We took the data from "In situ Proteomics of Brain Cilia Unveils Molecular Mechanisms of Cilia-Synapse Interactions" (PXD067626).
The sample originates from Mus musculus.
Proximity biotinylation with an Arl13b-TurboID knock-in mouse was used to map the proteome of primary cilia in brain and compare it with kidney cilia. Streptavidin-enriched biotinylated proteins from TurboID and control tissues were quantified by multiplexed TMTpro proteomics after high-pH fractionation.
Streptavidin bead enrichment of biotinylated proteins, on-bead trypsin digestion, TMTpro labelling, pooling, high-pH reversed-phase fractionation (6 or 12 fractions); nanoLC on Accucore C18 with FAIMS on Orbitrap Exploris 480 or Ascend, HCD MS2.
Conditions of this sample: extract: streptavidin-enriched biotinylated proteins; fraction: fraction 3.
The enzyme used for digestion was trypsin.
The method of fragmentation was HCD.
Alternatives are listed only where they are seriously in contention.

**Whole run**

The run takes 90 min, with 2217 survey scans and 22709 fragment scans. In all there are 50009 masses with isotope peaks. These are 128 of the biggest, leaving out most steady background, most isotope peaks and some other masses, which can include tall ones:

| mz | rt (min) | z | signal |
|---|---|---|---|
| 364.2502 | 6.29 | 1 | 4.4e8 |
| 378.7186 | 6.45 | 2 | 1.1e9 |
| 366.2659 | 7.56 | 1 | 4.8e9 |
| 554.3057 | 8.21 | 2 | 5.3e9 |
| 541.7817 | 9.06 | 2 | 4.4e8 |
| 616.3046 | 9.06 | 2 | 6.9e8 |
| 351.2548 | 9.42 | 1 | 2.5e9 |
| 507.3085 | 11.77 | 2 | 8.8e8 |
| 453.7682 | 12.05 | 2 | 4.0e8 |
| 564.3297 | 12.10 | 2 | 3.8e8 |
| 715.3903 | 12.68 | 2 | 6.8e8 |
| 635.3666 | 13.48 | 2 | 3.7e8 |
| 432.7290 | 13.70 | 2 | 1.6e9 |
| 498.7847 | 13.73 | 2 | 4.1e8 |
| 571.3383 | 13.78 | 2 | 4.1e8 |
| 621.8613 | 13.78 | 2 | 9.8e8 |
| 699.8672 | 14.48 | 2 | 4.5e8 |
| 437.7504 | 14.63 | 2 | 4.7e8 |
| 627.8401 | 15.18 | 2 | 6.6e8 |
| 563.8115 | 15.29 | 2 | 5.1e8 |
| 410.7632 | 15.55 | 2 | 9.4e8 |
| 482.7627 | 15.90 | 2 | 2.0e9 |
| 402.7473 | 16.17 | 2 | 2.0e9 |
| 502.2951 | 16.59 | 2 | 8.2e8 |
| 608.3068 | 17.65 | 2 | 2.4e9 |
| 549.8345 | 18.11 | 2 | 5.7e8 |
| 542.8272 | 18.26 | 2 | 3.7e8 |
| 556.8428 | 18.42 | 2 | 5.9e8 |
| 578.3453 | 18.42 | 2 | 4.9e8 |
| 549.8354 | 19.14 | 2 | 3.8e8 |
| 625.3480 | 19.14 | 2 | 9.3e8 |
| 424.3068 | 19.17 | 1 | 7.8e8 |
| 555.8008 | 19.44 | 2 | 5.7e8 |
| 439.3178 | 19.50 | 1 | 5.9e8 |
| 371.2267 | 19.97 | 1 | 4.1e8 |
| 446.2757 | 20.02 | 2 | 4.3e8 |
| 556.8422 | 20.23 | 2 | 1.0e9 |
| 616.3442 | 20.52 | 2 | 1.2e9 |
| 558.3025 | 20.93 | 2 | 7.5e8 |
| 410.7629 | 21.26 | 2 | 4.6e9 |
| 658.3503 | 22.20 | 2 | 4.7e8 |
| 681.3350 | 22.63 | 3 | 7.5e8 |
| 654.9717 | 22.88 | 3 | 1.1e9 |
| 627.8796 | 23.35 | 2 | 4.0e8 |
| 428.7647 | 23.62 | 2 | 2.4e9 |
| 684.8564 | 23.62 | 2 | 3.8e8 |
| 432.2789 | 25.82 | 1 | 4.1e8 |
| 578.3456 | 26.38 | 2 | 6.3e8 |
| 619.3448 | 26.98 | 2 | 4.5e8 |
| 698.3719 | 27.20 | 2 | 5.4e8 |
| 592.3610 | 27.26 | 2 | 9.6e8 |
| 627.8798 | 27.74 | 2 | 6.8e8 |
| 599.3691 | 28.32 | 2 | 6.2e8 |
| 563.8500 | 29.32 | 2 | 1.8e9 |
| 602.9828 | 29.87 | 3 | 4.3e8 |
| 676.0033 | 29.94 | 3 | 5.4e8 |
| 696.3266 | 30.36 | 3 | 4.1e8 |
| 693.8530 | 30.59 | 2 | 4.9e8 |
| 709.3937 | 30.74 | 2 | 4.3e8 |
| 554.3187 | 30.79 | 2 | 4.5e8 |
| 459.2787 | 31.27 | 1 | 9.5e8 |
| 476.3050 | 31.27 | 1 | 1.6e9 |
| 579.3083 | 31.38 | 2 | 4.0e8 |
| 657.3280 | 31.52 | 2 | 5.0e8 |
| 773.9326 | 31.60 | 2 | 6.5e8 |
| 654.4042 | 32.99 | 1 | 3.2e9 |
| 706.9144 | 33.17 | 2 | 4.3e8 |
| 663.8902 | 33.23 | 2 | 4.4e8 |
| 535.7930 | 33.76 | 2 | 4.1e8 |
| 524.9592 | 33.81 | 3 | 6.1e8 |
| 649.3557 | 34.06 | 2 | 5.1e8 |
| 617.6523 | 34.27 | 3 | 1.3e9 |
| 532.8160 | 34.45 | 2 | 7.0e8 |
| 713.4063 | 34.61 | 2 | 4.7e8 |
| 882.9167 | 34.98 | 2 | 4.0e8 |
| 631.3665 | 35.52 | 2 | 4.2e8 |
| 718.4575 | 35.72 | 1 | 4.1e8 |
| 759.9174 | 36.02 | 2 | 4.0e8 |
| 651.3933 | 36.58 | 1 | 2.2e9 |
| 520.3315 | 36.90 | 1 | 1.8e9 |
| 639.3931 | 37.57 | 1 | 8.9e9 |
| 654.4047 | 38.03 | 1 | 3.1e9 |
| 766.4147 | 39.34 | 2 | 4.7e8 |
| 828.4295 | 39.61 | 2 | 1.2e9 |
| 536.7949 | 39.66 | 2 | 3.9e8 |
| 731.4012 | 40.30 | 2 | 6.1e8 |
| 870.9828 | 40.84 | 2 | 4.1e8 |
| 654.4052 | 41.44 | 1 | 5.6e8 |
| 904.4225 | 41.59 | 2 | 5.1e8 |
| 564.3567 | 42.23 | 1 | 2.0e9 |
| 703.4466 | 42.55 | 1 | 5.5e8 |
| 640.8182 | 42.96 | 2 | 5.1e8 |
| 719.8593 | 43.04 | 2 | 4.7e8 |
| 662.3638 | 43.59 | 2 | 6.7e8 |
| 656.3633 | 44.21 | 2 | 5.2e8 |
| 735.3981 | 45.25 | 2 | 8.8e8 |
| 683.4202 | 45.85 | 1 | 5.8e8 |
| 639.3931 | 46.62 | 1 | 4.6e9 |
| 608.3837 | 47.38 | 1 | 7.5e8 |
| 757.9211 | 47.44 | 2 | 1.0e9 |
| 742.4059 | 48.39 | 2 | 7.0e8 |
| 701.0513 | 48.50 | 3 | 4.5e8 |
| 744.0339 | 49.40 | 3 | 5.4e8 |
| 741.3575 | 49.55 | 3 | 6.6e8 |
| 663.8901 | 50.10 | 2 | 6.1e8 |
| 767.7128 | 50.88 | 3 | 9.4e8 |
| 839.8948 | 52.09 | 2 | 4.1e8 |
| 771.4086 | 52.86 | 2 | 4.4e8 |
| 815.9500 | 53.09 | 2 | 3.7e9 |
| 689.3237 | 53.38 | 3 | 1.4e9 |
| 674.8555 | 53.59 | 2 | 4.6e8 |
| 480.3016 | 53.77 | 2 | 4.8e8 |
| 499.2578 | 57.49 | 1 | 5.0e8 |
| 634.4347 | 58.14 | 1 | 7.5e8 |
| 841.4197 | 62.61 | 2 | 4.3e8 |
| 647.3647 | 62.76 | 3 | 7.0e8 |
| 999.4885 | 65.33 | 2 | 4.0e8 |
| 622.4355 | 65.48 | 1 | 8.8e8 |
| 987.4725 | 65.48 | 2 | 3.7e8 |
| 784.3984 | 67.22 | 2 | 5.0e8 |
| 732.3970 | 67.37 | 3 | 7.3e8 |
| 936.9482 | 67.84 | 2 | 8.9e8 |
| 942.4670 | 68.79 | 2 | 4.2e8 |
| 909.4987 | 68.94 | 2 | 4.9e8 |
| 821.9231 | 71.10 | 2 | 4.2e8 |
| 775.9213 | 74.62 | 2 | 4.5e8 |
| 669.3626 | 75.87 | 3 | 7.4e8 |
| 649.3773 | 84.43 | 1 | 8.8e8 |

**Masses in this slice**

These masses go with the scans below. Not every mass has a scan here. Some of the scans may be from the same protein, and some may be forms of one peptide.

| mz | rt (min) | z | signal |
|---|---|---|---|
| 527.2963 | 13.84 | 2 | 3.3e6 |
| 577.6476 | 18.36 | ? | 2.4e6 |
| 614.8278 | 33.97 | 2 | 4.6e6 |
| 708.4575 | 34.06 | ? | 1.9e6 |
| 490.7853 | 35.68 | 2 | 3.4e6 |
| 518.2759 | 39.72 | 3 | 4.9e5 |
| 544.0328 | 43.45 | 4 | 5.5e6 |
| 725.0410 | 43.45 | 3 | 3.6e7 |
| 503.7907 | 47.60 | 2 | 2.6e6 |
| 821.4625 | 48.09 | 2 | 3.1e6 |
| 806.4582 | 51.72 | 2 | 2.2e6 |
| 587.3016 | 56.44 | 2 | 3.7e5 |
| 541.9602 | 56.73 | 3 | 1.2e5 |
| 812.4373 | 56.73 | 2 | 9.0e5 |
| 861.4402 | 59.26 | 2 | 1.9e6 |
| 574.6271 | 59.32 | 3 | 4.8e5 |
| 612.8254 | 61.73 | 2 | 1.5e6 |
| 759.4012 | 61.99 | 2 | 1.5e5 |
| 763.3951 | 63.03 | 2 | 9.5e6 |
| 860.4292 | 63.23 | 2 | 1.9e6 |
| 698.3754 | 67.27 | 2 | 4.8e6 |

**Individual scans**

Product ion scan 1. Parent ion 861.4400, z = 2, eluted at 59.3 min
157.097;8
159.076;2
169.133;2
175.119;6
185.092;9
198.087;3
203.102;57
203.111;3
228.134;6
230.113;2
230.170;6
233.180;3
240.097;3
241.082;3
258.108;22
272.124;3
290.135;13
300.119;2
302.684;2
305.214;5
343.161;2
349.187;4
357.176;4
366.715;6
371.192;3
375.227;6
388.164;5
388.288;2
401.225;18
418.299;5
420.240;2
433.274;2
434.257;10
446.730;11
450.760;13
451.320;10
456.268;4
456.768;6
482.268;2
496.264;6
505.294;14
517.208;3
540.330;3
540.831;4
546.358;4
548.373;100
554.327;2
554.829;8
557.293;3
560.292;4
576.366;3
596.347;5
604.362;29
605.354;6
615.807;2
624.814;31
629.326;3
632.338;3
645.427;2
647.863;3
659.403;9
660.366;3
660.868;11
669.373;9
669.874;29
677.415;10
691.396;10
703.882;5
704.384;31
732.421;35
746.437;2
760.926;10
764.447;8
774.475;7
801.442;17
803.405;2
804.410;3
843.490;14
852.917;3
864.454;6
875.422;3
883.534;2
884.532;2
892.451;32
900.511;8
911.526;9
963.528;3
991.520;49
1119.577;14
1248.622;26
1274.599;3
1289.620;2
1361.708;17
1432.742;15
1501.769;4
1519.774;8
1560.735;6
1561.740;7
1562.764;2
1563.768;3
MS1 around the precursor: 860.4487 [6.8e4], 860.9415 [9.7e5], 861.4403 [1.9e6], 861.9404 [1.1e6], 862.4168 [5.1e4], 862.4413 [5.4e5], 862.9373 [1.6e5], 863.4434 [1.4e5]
Assignment: [+304.2071]-EAVQC[+57.0215]VQELASPS
Confidence in the match: near certain
Peak annotations:
mz,ion
203.10,y_2+
991.52,b_6+
732.42,b_4+
892.45,b_5+
604.36,b_3+
1248.62,b_8+
1361.71,b_9+
1432.74,b_10+
1119.58,b_7+
505.29,b_2+
290.14,y_3+
434.26,b_1+
185.09,y_2-H2O+
1519.77,b_11+
864.45,a_5+
305.21,cleaved tag
388.16,int. VQC[+57.0215]
1501.77,b_11-H2O+
357.18,int. VQE
371.19,int. QEL
517.21,int. C[+57.0215]VQE
576.37,a_3+
852.92,prec-NH3++
272.12,y_3-H2O+
963.53,a_6+
875.42,b_5-NH3+
343.16,y_4-H2O+

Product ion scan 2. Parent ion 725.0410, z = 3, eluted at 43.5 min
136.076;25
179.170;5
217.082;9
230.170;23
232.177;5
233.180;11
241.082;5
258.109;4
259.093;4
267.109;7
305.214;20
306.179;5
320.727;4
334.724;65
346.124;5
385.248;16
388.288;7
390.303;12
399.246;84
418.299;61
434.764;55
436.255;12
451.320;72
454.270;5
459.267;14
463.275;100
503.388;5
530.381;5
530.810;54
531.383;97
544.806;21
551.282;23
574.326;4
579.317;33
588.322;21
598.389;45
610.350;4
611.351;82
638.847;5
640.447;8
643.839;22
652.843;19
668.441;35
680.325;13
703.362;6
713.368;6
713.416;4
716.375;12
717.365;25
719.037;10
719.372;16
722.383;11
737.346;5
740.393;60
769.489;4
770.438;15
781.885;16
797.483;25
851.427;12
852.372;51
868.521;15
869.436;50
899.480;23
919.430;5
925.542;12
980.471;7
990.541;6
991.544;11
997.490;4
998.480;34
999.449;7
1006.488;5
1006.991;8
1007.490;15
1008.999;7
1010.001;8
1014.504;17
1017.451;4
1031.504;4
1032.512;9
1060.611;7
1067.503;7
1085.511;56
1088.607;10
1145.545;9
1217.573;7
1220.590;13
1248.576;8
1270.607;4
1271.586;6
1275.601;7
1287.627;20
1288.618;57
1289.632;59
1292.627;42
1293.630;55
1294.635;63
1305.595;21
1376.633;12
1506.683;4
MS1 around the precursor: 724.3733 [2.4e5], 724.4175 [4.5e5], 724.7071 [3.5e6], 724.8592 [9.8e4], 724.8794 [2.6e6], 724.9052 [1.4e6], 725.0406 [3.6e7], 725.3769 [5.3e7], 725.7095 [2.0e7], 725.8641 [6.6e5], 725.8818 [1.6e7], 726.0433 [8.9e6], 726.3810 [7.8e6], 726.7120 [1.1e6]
Assignment: [+304.2071]-IIHEAGYSEEEC[+57.0215]K[+304.2071]
Confidence in the match: near certain
Peak annotations:
mz,ion
463.28,b_6++
531.38,b_2+
399.25,b_4++
611.35,y_2+
451.32,y_1+
334.72,b_3++
418.30,b_1+
740.39,y_3+
1085.51,y_6+
434.76,b_5++
869.44,y_4+
668.44,b_3+
998.48,y_5+
579.32,b_8-H2O++
797.48,b_4+
717.37,b_10++
136.08,imm Y
643.84,b_9-H2O++
544.81,b_7++
588.32,b_8++
1305.60,y_8+
305.21,cleaved tag
652.84,b_9++
719.37,prec-NH3+++
781.89,b_11++
868.52,b_5+
925.54,b_6+
390.30,a_1+
1376.63,y_9+
851.43,y_4-H2O+
722.38,y_3-H2O+
719.04,prec-H2O+++
1088.61,b_7+
217.08,int. SE
640.45,a_3+
1248.58,y_7+
980.47,y_5-H2O+
1060.61,a_7+
267.11,int. HE
1067.50,y_6-H2O+
503.39,a_2+
241.08,int. EE-H2O
306.18,y_2++
346.12,int. SEE
454.27,b_6-H2O++
769.49,a_4+
259.09,int. EE
258.11,int. EAG

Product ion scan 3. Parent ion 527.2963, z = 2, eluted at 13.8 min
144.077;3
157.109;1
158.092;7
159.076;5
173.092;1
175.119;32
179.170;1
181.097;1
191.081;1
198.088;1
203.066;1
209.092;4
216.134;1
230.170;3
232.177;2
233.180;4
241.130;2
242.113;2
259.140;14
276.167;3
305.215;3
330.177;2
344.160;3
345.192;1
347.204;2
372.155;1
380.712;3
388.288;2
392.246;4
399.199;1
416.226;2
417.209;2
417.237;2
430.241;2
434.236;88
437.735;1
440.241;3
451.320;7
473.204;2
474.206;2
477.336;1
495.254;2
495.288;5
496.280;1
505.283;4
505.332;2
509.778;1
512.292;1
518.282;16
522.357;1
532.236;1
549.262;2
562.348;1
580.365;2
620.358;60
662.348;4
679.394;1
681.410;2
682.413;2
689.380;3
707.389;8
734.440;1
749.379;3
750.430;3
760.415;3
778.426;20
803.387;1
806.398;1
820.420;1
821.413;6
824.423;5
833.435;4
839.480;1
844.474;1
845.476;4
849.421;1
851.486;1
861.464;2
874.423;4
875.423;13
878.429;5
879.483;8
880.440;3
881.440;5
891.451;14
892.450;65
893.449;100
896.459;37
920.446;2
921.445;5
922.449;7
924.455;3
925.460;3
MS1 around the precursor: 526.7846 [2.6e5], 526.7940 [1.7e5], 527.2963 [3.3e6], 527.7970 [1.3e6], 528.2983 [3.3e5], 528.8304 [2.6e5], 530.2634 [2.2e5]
Assignment: [+304.2071]-SIDSATR
Confidence in the match: very likely
Peak annotations:
mz,ion
434.24,y_4+
620.36,b_3+
175.12,y_1+
778.43,b_5+
259.14,y_2-NH3+
707.39,b_4+
158.09,y_1-NH3+
159.08,int. SA
392.25,b_1+
662.35,y_6+
760.42,b_5-H2O+
689.38,b_4-H2O+
750.43,a_5+
305.22,cleaved tag
276.17,y_2+
347.20,y_3+
549.26,y_5+
861.46,b_6-H2O+
417.21,y_4-NH3+
505.33,b_2+
330.18,y_3-NH3+
416.23,y_4-H2O+
173.09,int. AT
477.34,a_2+
203.07,int. DS
532.24,y_5-NH3+
679.39,a_4+
157.11,y_1-H2O+

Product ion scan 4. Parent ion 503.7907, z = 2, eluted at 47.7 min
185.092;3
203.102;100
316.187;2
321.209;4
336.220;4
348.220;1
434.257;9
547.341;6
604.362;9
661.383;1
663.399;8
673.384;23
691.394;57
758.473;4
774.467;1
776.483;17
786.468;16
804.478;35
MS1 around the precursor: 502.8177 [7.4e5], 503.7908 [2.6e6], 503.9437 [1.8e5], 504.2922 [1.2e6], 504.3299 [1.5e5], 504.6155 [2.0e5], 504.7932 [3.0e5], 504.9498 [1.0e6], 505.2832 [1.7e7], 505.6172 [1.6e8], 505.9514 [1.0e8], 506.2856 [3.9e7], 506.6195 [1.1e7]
Assignment: [+304.2071]-ELGSLPS
Confidence in the match: near certain
Peak annotations:
mz,ion
203.10,y_2+
691.39,b_4+
804.48,b_5+
673.38,b_4-H2O+
776.48,a_5+
786.47,b_5-H2O+
434.26,b_1+
604.36,b_3+
663.40,a_4+
547.34,b_2+
185.09,y_2-H2O+
316.19,y_3+

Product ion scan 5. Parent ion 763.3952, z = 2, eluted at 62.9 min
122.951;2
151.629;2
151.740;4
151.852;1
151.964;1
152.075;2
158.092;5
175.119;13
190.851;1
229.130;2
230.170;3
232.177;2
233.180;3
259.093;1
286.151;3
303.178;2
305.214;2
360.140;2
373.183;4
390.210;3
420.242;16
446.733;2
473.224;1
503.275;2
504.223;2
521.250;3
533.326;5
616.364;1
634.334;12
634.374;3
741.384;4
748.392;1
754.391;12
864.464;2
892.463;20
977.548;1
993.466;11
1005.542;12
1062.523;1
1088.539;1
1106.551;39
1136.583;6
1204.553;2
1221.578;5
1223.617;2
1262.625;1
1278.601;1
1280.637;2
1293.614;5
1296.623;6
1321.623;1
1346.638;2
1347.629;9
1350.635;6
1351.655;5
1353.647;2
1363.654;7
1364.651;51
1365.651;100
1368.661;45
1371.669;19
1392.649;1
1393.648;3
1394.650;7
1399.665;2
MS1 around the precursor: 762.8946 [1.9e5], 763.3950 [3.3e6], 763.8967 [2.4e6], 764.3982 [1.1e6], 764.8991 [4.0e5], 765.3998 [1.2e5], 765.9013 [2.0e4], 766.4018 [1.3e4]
Assignment: [+304.2071]-DITEEIMSGAR
Confidence in the match: near certain
Peak annotations:
mz,ion
1106.55,y_10+
892.46,b_5+
420.24,b_1+
175.12,y_1+
634.33,y_6+
1005.54,b_6+
754.39,prec-H2O++
993.47,y_9+
1136.58,b_7+
533.33,b_2+
158.09,y_1-NH3+
373.18,y_4-NH3+
634.37,b_3+
521.25,y_5+
390.21,y_4+
286.15,y_3-NH3+
1223.62,b_8+
504.22,y_5-NH3+
1280.64,b_9+
864.46,a_5+
303.18,y_3+
229.13,y_2-NH3+
305.21,cleaved tag
360.14,int. TEE
1088.54,y_10-H2O+
1262.63,b_9-H2O+
473.22,int. ITEE
977.55,a_6+
616.36,b_3-H2O+

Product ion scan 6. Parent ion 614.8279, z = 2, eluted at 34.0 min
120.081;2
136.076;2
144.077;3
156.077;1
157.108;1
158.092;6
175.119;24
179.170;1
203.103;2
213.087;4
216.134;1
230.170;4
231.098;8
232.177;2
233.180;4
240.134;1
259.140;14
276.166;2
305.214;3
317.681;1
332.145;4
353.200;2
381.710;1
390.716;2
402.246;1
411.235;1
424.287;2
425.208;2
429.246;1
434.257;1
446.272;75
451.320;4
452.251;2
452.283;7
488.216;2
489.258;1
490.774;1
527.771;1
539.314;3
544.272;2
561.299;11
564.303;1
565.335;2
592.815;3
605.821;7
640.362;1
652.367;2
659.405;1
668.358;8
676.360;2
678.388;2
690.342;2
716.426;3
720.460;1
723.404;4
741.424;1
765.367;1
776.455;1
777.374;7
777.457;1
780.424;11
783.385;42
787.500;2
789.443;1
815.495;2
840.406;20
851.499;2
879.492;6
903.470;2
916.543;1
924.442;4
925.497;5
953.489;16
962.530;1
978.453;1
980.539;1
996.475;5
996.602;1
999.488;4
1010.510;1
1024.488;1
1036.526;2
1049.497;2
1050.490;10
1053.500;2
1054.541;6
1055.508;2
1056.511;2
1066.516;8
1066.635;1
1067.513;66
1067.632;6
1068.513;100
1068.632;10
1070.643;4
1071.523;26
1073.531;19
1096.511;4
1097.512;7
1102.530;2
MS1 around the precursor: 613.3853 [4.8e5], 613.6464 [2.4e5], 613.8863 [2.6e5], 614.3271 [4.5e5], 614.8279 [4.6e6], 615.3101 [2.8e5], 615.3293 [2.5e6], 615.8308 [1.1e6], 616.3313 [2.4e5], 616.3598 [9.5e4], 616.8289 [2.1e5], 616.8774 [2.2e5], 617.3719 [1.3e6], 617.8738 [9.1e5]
Assignment: [+304.2071]-FSEDGITR
Confidence in the match: near certain
Peak annotations:
mz,ion
446.27,y_4+
783.39,b_4+
175.12,y_1+
840.41,b_5+
953.49,b_6+
259.14,y_2-NH3+
561.30,y_5+
668.36,b_3+
605.82,prec-H2O++
452.28,b_1+
777.37,y_7+
158.09,y_1-NH3+
1054.54,b_7+
925.50,a_6+
305.21,cleaved tag
539.31,b_2+
276.17,y_2+
1036.53,b_7-H2O+
690.34,y_6+
120.08,imm F
424.29,a_1+
544.27,y_5-NH3+
429.25,y_4-NH3+
765.37,b_4-H2O+
157.11,y_1-H2O+
640.36,a_3+

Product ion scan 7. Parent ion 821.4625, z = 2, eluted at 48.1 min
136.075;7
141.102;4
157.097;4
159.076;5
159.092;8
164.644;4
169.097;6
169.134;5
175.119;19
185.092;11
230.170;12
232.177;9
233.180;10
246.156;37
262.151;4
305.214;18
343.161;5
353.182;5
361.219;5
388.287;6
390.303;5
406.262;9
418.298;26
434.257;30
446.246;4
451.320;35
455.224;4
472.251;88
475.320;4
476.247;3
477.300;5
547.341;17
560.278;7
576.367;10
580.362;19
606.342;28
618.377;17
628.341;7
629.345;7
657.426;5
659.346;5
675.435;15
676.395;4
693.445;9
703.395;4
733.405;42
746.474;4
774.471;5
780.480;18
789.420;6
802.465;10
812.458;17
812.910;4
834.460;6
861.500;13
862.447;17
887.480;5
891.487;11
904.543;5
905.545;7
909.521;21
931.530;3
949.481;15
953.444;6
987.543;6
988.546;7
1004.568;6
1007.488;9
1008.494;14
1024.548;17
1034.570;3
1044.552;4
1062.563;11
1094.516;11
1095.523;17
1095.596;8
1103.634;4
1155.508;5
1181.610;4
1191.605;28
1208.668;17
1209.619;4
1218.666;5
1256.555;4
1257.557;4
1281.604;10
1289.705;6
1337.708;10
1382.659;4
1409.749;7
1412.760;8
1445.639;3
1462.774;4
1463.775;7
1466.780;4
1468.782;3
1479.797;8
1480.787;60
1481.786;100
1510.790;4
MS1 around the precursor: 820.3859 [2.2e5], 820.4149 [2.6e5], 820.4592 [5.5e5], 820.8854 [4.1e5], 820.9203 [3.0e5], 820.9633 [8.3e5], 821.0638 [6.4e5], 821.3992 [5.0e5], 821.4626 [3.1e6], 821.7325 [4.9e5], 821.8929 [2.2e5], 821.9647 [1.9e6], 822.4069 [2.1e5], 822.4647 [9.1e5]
Assignment: [+304.2071]-ELADESLEK[+304.2071]
Confidence in the match: near certain
Peak annotations:
mz,ion
733.41,b_4+
451.32,y_1+
434.26,b_1+
1191.61,b_8+
909.52,y_5+
580.36,y_2+
780.48,y_4+
305.21,cleaved tag
862.45,b_5+
547.34,b_2+
1024.55,y_6+
618.38,b_3+
1208.67,y_8+
812.46,prec-H2O++
949.48,b_6+
675.44,y_3-H2O+
1062.56,b_7+
406.26,a_1+
693.45,y_3+
1044.55,b_7-H2O+
1034.57,a_7+

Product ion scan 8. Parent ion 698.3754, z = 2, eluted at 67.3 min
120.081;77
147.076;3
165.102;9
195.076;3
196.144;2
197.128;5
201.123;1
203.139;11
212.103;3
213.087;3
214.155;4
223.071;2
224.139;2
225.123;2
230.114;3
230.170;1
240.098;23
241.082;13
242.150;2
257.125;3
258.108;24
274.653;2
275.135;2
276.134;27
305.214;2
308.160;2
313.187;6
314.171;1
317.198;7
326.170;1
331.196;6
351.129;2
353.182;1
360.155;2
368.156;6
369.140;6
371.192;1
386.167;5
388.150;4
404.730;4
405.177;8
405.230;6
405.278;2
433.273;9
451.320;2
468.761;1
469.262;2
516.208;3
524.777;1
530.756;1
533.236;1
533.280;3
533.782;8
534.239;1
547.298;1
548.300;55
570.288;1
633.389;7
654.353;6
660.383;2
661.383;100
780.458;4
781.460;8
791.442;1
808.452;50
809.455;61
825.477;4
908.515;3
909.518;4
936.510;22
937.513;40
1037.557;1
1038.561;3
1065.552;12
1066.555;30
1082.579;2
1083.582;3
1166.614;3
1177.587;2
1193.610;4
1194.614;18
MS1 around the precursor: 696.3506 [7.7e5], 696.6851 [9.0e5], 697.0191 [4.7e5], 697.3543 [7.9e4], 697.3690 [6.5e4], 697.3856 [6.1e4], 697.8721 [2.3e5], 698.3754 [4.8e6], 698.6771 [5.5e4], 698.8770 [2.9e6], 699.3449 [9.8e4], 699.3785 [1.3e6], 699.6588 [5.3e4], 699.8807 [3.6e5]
Assignment: [+304.2071]-QDIFQEQLA
Confidence in the match: near certain
Peak annotations:
mz,ion
661.38,b_3+
120.08,imm F
548.30,b_2+
808.45,b_4+
276.13,int. FQ
258.11,int. QE
240.10,int. QE-H2O
936.51,b_5+
1065.55,b_6+
203.14,y_2+
433.27,b_1+
405.18,int. FQE
633.39,a_3+
313.19,y_3-H2O+
368.16,int. QEQ-H2O
331.20,y_3+
386.17,int. QEQ
780.46,a_4+
214.16,int. QL-CO
1193.61,b_7+
909.52,a_5+ iso1
908.52,a_5+
230.11,int. QE-CO
242.15,int. QL
305.21,cleaved tag
405.28,a_1+
353.18,int. EQL-H2O
1037.56,a_6+
570.29,y_5-H2O+
314.17,y_3-NH3+
533.24,int. FQEQ
371.19,int. EQL

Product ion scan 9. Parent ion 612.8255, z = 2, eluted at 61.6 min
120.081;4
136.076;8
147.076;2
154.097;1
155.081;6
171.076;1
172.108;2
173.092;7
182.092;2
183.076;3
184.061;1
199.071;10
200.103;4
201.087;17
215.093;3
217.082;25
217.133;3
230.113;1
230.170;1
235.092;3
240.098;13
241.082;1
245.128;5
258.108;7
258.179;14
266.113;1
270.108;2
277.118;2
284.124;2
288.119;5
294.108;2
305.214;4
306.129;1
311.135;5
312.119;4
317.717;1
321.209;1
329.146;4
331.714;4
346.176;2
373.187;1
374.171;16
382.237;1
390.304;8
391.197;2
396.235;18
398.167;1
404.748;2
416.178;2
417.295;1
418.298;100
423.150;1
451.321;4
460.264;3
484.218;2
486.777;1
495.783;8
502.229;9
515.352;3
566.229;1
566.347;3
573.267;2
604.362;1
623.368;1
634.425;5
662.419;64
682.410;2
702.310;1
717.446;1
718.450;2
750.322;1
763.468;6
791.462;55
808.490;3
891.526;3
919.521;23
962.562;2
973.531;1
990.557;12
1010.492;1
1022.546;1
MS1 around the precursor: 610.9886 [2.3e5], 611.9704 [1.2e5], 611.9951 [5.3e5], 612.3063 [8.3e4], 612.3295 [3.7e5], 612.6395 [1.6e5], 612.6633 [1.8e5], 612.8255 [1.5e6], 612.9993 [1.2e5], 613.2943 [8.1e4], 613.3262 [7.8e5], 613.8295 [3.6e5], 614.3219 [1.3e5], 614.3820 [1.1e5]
Assignment: [+304.2071]-LPFEQAES
Confidence in the match: near certain
Peak annotations:
mz,ion
418.30,b_1+
662.42,b_3+
791.46,b_4+
217.08,y_2-H2O+
919.52,b_5+
201.09,int. AE
374.17,int. PFE
240.10,int. EQ-H2O
990.56,b_6+
502.23,int. PFEQ
390.30,a_1+
173.09,int. AE-CO
258.11,int. EQ
763.47,a_4+
634.43,a_3+
245.13,int. PF
311.14,int. EQA-H2O
288.12,y_3-H2O+
305.21,cleaved tag
120.08,imm F
200.10,int. QA
329.15,int. EQA
515.35,b_2+
235.09,y_2+
217.13,int. PF-CO
891.53,a_5+
183.08,int. AE-H2O
573.27,int. PFEQA
172.11,int. QA-CO
416.18,y_4-H2O+
962.56,a_6+
277.12,int. FE
230.11,int. EQ-CO
306.13,y_3+
973.53,b_6-NH3+
702.31,int. PFEQAE

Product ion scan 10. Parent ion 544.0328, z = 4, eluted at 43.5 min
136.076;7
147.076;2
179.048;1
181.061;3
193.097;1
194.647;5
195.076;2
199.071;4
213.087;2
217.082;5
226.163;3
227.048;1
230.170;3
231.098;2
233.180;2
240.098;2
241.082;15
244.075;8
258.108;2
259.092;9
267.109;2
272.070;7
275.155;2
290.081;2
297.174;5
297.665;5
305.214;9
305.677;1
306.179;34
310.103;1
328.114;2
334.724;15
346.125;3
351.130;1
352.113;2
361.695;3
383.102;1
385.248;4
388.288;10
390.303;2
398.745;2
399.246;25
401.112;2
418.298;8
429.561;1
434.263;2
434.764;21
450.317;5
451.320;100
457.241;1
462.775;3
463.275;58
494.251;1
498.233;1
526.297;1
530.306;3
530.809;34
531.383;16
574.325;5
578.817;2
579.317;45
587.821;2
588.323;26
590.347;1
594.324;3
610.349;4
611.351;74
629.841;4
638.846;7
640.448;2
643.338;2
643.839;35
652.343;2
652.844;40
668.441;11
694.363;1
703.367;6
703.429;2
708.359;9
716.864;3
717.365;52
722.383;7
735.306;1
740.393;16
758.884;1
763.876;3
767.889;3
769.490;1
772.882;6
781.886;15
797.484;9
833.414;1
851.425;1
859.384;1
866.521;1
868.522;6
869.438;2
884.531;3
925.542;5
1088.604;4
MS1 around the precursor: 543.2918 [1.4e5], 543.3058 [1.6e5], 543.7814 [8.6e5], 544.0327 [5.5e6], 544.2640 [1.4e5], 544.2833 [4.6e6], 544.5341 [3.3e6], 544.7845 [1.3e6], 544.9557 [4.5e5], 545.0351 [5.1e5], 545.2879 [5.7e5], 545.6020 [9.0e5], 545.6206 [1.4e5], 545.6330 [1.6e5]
Same neutral mass as scan 2, at another charge and at about the same time. Recurring here: that scan's b_9++, b_10++, b_11++, y_1+, y_2+, y_2++, y_3+ and y_4+.
Assignment: [+304.2071]-IIHEAGYSEEEC[+57.0215]K[+304.2071]
Confidence in the match: near certain
Peak annotations:
mz,ion
451.32,y_1+
611.35,y_2+
463.28,b_6++
717.37,b_10++
579.32,b_8-H2O++
652.84,b_9++
643.84,b_9-H2O++
306.18,y_2++
588.32,b_8++
399.25,b_4++
434.76,b_5++
531.38,b_2+
740.39,y_3+
334.72,b_3++
241.08,int. EE-H2O
781.89,b_11++
668.44,b_3+
708.36,b_10-H2O++
797.48,b_4+
259.09,int. EE
305.21,cleaved tag
418.30,b_1+
722.38,y_3-H2O+
136.08,imm Y
272.07,int. EC[+57.0215]-H2O
868.52,b_5+
772.88,b_11-H2O++
297.67,y_2-NH3++
925.54,b_6+
217.08,int. SE
199.07,int. SE-H2O
1088.60,b_7+
361.70,y_3-H2O++
226.16,y_1++
594.32,y_2-NH3+
346.13,int. SEE
640.45,a_3+
328.11,int. SEE-H2O
231.10,int. EE-CO
240.10,int. EAG-H2O
869.44,y_4+
290.08,int. EC[+57.0215]
258.11,int. EAG
267.11,int. HE
390.30,a_1+
851.43,y_4-H2O+
769.49,a_4+

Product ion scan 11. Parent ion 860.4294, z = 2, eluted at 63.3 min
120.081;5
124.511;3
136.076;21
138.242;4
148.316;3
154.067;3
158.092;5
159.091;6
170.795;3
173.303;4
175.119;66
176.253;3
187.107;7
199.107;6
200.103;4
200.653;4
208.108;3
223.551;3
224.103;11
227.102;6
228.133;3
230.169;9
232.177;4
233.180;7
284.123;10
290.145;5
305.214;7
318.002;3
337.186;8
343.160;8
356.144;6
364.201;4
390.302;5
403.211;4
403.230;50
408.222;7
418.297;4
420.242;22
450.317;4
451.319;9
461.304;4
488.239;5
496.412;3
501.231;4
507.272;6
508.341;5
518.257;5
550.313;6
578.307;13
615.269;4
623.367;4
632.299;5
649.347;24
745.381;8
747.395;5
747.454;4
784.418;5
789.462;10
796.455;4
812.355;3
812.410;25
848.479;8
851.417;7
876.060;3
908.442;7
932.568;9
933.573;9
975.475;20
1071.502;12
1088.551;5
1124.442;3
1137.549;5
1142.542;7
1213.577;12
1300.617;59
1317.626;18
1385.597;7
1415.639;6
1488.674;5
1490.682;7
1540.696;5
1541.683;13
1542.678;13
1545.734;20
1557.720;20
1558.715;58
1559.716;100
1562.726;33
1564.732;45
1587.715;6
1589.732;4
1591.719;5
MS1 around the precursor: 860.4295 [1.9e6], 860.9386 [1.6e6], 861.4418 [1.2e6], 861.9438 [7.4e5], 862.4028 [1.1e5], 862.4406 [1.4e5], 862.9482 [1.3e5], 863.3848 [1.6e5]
Assignment: [+304.2071]-DSAAYYLNDLDR
Confidence in the match: near certain
Peak annotations:
mz,ion
175.12,y_1+
1300.62,y_11+
403.23,y_3+
812.41,b_5+
649.35,b_4+
420.24,b_1+
136.08,imm Y
1545.73,b_11+
975.48,b_6+
1317.63,b_9+
578.31,b_3+
1071.50,y_8+
1213.58,y_10+
745.38,y_6+
343.16,int. LND
908.44,y_7+
305.21,cleaved tag
1142.54,y_9+
851.42,prec-H2O++
550.31,a_3+
507.27,b_2+
632.30,y_5+
784.42,a_5+
158.09,y_1-NH3+
290.15,y_2+
1088.55,b_7+
518.26,y_4+
501.23,y_4-NH3+
615.27,y_5-NH3+
228.13,int. LN

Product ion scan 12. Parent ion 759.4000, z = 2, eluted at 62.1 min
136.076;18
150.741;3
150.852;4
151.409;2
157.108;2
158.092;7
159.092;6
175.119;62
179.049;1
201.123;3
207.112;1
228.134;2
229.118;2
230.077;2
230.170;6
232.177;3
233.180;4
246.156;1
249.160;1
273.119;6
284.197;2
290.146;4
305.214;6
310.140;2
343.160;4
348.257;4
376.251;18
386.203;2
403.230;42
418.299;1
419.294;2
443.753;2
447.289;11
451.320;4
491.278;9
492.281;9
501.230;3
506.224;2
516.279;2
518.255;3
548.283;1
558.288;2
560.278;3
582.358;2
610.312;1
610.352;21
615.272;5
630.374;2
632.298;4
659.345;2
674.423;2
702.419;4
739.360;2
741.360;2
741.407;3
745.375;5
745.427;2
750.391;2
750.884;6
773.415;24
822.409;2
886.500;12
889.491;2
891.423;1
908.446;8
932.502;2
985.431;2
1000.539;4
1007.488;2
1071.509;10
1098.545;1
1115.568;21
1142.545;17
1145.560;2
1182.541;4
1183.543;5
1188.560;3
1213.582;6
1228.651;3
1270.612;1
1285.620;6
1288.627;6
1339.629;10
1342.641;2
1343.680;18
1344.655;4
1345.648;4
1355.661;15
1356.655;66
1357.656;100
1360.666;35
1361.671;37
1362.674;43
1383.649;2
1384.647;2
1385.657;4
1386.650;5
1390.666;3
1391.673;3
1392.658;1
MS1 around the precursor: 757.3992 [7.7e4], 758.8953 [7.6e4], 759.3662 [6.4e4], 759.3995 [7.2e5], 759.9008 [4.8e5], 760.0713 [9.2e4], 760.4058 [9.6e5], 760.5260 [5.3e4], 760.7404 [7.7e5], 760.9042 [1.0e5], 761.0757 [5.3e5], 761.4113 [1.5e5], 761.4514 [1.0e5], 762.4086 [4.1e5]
Compared with scan 11, this peptide measures about 202.06 Da lighter. Recurring here: scan 11's y_1+, y_2+, y_3+, y_4+, y_5+, y_7+, y_8+ and y_9+. Moved by the same mass: scan 11's b_3+ to 376.25 (b_1+ here), b_4+ to 447.29 (b_2+ here), b_5+ to 610.35 (b_3+ here), b_6+ to 773.42 (b_4+ here), b_7+ to 886.50 (b_5+ here).
Assignment: [+304.2071]-AAYYLNDLDR
Confidence in the match: near certain
Peak annotations:
mz,ion
175.12,y_1+
403.23,y_3+
773.42,b_4+
1115.57,b_7+
610.35,b_3+
1343.68,b_9+
376.25,b_1+
136.08,imm Y
1142.55,y_9+
886.50,b_5+
447.29,b_2+
1071.51,y_8+
908.45,y_7+
158.09,y_1-NH3+
305.21,cleaved tag
273.12,y_2-NH3+
750.88,prec-NH3++
615.27,y_5-NH3+
348.26,a_1+
343.16,int. LND
290.15,y_2+
632.30,y_5+
1000.54,b_6+
501.23,y_4-NH3+
201.12,int. DL-CO
518.26,y_4+
1228.65,b_8+
750.39,prec-H2O++
582.36,a_3+
157.11,y_1-H2O+
229.12,int. DL
506.22,int. YLND
386.20,y_3-NH3+
419.29,a_2+
228.13,int. LN
230.08,int. ND
891.42,y_7-NH3+
1098.55,b_7-NH3+

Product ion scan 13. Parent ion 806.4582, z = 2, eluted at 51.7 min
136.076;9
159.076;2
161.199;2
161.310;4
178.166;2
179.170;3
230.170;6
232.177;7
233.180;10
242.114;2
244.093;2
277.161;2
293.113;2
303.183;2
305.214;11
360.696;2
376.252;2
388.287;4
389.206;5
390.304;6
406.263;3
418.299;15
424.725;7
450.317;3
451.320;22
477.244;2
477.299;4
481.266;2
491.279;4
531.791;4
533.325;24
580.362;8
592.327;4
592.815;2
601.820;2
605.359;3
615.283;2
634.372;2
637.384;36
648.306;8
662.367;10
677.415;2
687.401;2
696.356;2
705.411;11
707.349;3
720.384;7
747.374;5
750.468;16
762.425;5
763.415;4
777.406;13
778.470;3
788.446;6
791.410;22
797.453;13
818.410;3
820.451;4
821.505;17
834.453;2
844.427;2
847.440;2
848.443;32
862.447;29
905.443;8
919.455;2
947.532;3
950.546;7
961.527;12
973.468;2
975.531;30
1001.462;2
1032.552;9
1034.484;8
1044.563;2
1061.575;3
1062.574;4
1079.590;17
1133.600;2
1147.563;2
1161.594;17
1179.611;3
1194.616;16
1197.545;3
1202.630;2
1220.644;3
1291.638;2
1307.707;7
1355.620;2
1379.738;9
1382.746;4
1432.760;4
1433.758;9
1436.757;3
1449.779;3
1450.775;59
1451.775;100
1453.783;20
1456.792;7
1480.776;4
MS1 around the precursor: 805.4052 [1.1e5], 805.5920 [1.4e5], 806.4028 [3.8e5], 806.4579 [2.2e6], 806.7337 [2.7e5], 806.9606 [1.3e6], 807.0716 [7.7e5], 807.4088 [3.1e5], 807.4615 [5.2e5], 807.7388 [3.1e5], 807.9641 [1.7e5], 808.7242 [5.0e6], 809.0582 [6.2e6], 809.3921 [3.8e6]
Assignment: [+304.2071]-LDEEALGEK[+304.2071]
Confidence in the match: near certain
Peak annotations:
mz,ion
637.38,y_3+
975.53,b_6+
862.45,b_5+
533.33,b_2+
451.32,y_1+
791.41,b_4+
1079.59,y_7+
1161.59,b_8+
821.51,y_5+
1194.62,y_8+
750.47,y_4+
418.30,b_1+
797.45,prec-H2O++
305.21,cleaved tag
662.37,b_3+
1032.55,b_7+
580.36,y_2+
950.55,y_6+
390.30,a_1+
763.42,a_4+
1062.57,y_7-H2O+ iso1
947.53,a_6+
1061.58,y_7-H2O+
1133.60,a_8+
834.45,a_5+
634.37,a_3+

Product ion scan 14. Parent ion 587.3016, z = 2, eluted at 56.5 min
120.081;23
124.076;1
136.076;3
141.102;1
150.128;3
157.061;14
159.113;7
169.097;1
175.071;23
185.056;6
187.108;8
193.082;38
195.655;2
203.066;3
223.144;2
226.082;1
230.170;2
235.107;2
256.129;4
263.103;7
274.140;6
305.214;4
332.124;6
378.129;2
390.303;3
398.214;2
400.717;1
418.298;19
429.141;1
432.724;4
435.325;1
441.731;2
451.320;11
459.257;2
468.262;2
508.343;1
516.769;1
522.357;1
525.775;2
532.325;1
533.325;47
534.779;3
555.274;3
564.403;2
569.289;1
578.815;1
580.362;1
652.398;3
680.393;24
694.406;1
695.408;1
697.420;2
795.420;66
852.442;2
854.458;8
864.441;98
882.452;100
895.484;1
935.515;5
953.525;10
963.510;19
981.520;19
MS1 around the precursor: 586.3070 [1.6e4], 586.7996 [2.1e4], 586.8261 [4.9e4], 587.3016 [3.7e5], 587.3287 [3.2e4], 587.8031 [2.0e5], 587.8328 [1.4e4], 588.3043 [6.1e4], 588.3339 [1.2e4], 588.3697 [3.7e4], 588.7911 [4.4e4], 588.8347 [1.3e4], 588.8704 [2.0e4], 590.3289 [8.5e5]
Assignment: [+304.2071]-IDFDSVSS
Confidence in the match: near certain
Peak annotations:
mz,ion
882.45,b_5+
864.44,b_5-H2O+
795.42,b_4+
533.33,b_2+
193.08,y_2+
680.39,b_3+
175.07,y_2-H2O+
120.08,imm F
418.30,b_1+
981.52,b_6+
963.51,b_6-H2O+
953.53,a_6+
187.11,int. SV
854.46,a_5+
159.11,int. SV-CO
263.10,int. DF
185.06,int. DS-H2O
274.14,y_3-H2O+
305.21,cleaved tag
390.30,a_1+
652.40,a_3+
203.07,int. DS
378.13,int. DFD
235.11,int. DF-CO
169.10,int. SV-H2O

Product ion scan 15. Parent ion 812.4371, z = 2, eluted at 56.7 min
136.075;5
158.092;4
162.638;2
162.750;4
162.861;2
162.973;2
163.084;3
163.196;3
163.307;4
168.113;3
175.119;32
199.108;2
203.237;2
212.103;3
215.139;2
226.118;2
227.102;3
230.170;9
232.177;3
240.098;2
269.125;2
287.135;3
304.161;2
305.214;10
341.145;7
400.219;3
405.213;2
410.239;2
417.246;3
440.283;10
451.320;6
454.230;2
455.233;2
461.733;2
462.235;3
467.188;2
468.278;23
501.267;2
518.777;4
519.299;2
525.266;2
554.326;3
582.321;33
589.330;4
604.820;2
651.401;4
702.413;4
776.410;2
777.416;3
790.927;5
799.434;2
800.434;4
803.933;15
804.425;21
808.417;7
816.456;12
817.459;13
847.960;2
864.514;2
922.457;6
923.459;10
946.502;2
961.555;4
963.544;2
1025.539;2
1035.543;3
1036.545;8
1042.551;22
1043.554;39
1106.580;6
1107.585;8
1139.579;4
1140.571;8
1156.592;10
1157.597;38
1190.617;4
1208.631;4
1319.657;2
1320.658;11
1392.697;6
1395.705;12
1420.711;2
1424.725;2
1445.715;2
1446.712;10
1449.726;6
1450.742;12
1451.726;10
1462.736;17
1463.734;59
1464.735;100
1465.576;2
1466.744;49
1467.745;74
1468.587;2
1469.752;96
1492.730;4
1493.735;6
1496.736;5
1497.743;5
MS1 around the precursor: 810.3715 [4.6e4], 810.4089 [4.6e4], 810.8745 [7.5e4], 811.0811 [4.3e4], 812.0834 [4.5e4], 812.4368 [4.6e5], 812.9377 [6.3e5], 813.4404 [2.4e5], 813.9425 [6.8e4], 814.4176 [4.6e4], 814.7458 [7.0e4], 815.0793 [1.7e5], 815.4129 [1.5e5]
Assignment: [+304.2071]-YNPENLATLER
Confidence in the match: near certain
Peak annotations:
mz,ion
582.32,b_2+
175.12,y_1+
468.28,b_1+
1042.55,y_9+
817.46,y_7+ iso1
816.46,y_7+
440.28,a_1+
305.21,cleaved tag
1156.59,y_10+
808.42,b_4+
341.15,int. NPE
922.46,b_5+
1106.58,b_7+
136.08,imm Y
702.41,y_6+
589.33,y_5+
158.09,y_1-NH3+
554.33,a_2+
287.14,y_2-NH3+
400.22,y_3-NH3+
1035.54,b_6+
417.25,y_3+
304.16,y_2+
501.27,y_4-NH3+
454.23,int. PENL
799.43,y_7-NH3+
525.27,int. PENLA

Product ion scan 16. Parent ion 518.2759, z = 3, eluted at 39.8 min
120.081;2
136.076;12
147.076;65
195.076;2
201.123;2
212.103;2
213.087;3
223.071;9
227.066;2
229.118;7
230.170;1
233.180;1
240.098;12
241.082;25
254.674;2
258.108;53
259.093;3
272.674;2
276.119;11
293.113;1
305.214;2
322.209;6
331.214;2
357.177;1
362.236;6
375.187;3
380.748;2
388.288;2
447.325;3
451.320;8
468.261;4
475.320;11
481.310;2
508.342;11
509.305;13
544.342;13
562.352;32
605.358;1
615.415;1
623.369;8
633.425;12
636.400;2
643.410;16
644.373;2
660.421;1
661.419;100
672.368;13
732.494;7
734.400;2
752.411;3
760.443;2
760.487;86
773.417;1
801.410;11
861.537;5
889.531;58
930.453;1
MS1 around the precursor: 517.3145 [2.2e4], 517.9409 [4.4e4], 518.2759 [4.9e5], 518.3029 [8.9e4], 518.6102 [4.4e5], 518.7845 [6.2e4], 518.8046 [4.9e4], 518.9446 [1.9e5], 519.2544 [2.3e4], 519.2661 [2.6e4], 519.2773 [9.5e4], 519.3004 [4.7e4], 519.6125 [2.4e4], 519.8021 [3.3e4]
Assignment: [+304.2071]-GFYEEDGK[+304.2071]
Confidence in the match: very likely
Peak annotations:
mz,ion
672.37,b_3+
509.31,b_2+
136.08,imm Y
801.41,b_4+
508.34,y_2+
623.37,y_3+
451.32,y_1+
362.24,b_1+
752.41,y_4+
305.21,cleaved tag
644.37,a_3+
481.31,a_2+
120.08,imm F
254.67,y_2++
734.40,y_4-H2O+
773.42,a_4+
605.36,y_3-H2O+
930.45,b_5+

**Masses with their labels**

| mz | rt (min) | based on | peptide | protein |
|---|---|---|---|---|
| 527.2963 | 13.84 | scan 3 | [+304.2071]-SIDSATR | Cul9 (or a close relative) |
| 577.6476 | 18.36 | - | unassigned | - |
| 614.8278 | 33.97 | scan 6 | [+304.2071]-FSEDGITR | Kndc1 |
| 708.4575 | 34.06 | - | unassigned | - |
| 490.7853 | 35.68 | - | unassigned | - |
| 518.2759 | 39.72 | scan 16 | [+304.2071]-GFYEEDGK[+304.2071] | Kndc1 |
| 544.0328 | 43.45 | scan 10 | [+304.2071]-IIHEAGYSEEEC[+57.0215]K[+304.2071] | Gnai1 |
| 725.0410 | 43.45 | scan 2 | [+304.2071]-IIHEAGYSEEEC[+57.0215]K[+304.2071] | Gnai1 |
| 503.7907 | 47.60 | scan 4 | [+304.2071]-ELGSLPS | Cul9 |
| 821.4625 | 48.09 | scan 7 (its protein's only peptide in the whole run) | [+304.2071]-ELADESLEK[+304.2071] | Acss2 (rests on one peptide) |
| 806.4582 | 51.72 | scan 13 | [+304.2071]-LDEEALGEK[+304.2071] | Cul9 |
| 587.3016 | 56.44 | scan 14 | [+304.2071]-IDFDSVSS | Eif3k |
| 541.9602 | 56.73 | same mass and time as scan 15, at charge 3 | [+304.2071]-YNPENLATLER | Eif3k |
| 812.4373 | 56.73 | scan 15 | [+304.2071]-YNPENLATLER | Eif3k |
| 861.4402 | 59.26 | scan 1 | [+304.2071]-EAVQC[+57.0215]VQELASPS | Eif4g1 |
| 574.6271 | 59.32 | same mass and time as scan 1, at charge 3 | [+304.2071]-EAVQC[+57.0215]VQELASPS | Eif4g1 |
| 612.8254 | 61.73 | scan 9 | [+304.2071]-LPFEQAES | Vps11 |
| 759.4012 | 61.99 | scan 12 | [+304.2071]-AAYYLNDLDR | Gnai1 (or a close relative) |
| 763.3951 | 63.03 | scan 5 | [+304.2071]-DITEEIMSGAR | Eif4g1 |
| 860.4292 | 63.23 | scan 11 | [+304.2071]-DSAAYYLNDLDR | Gnai1 (or a close relative) |
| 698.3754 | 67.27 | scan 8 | [+304.2071]-QDIFQEQLA | Copg2 |

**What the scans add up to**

- Scans 1 and 5: 2 peptides of Eukaryotic translation initiation factor 4 gamma 1 (Eif4g1, Q6NZJ6). These scans cover residues 198-208 and 1261-1273 of its 1600 residues.
- Scans 2, 10, 11 and 12: 3 peptides of Guanine nucleotide-binding protein G(i) subunit alpha-1 (Gnai1, B2RSH2). These scans cover residues 55-67 and 150-161 of its 354 residues. 2 of the peptides could also come from a close relative.
- Scans 3, 4 and 13: 3 peptides of Cullin-9 (Cul9, Q80TT8). These scans cover residues 527-535, 581-587 and 836-842 of its 2530 residues. 1 of the peptides could also come from a close relative.
- Scans 6 and 16: 2 peptides of Kinase non-catalytic C-lobe domain-containing protein 1 (Kndc1, Q0KK55). These scans cover residues 10-17 and 1397-1404 of its 1742 residues.
- Scans 14 and 15: 2 peptides of Eukaryotic translation initiation factor 3 subunit K (Eif3k, Q9DBZ5). These scans cover residues 21-31 and 205-212 of its 218 residues.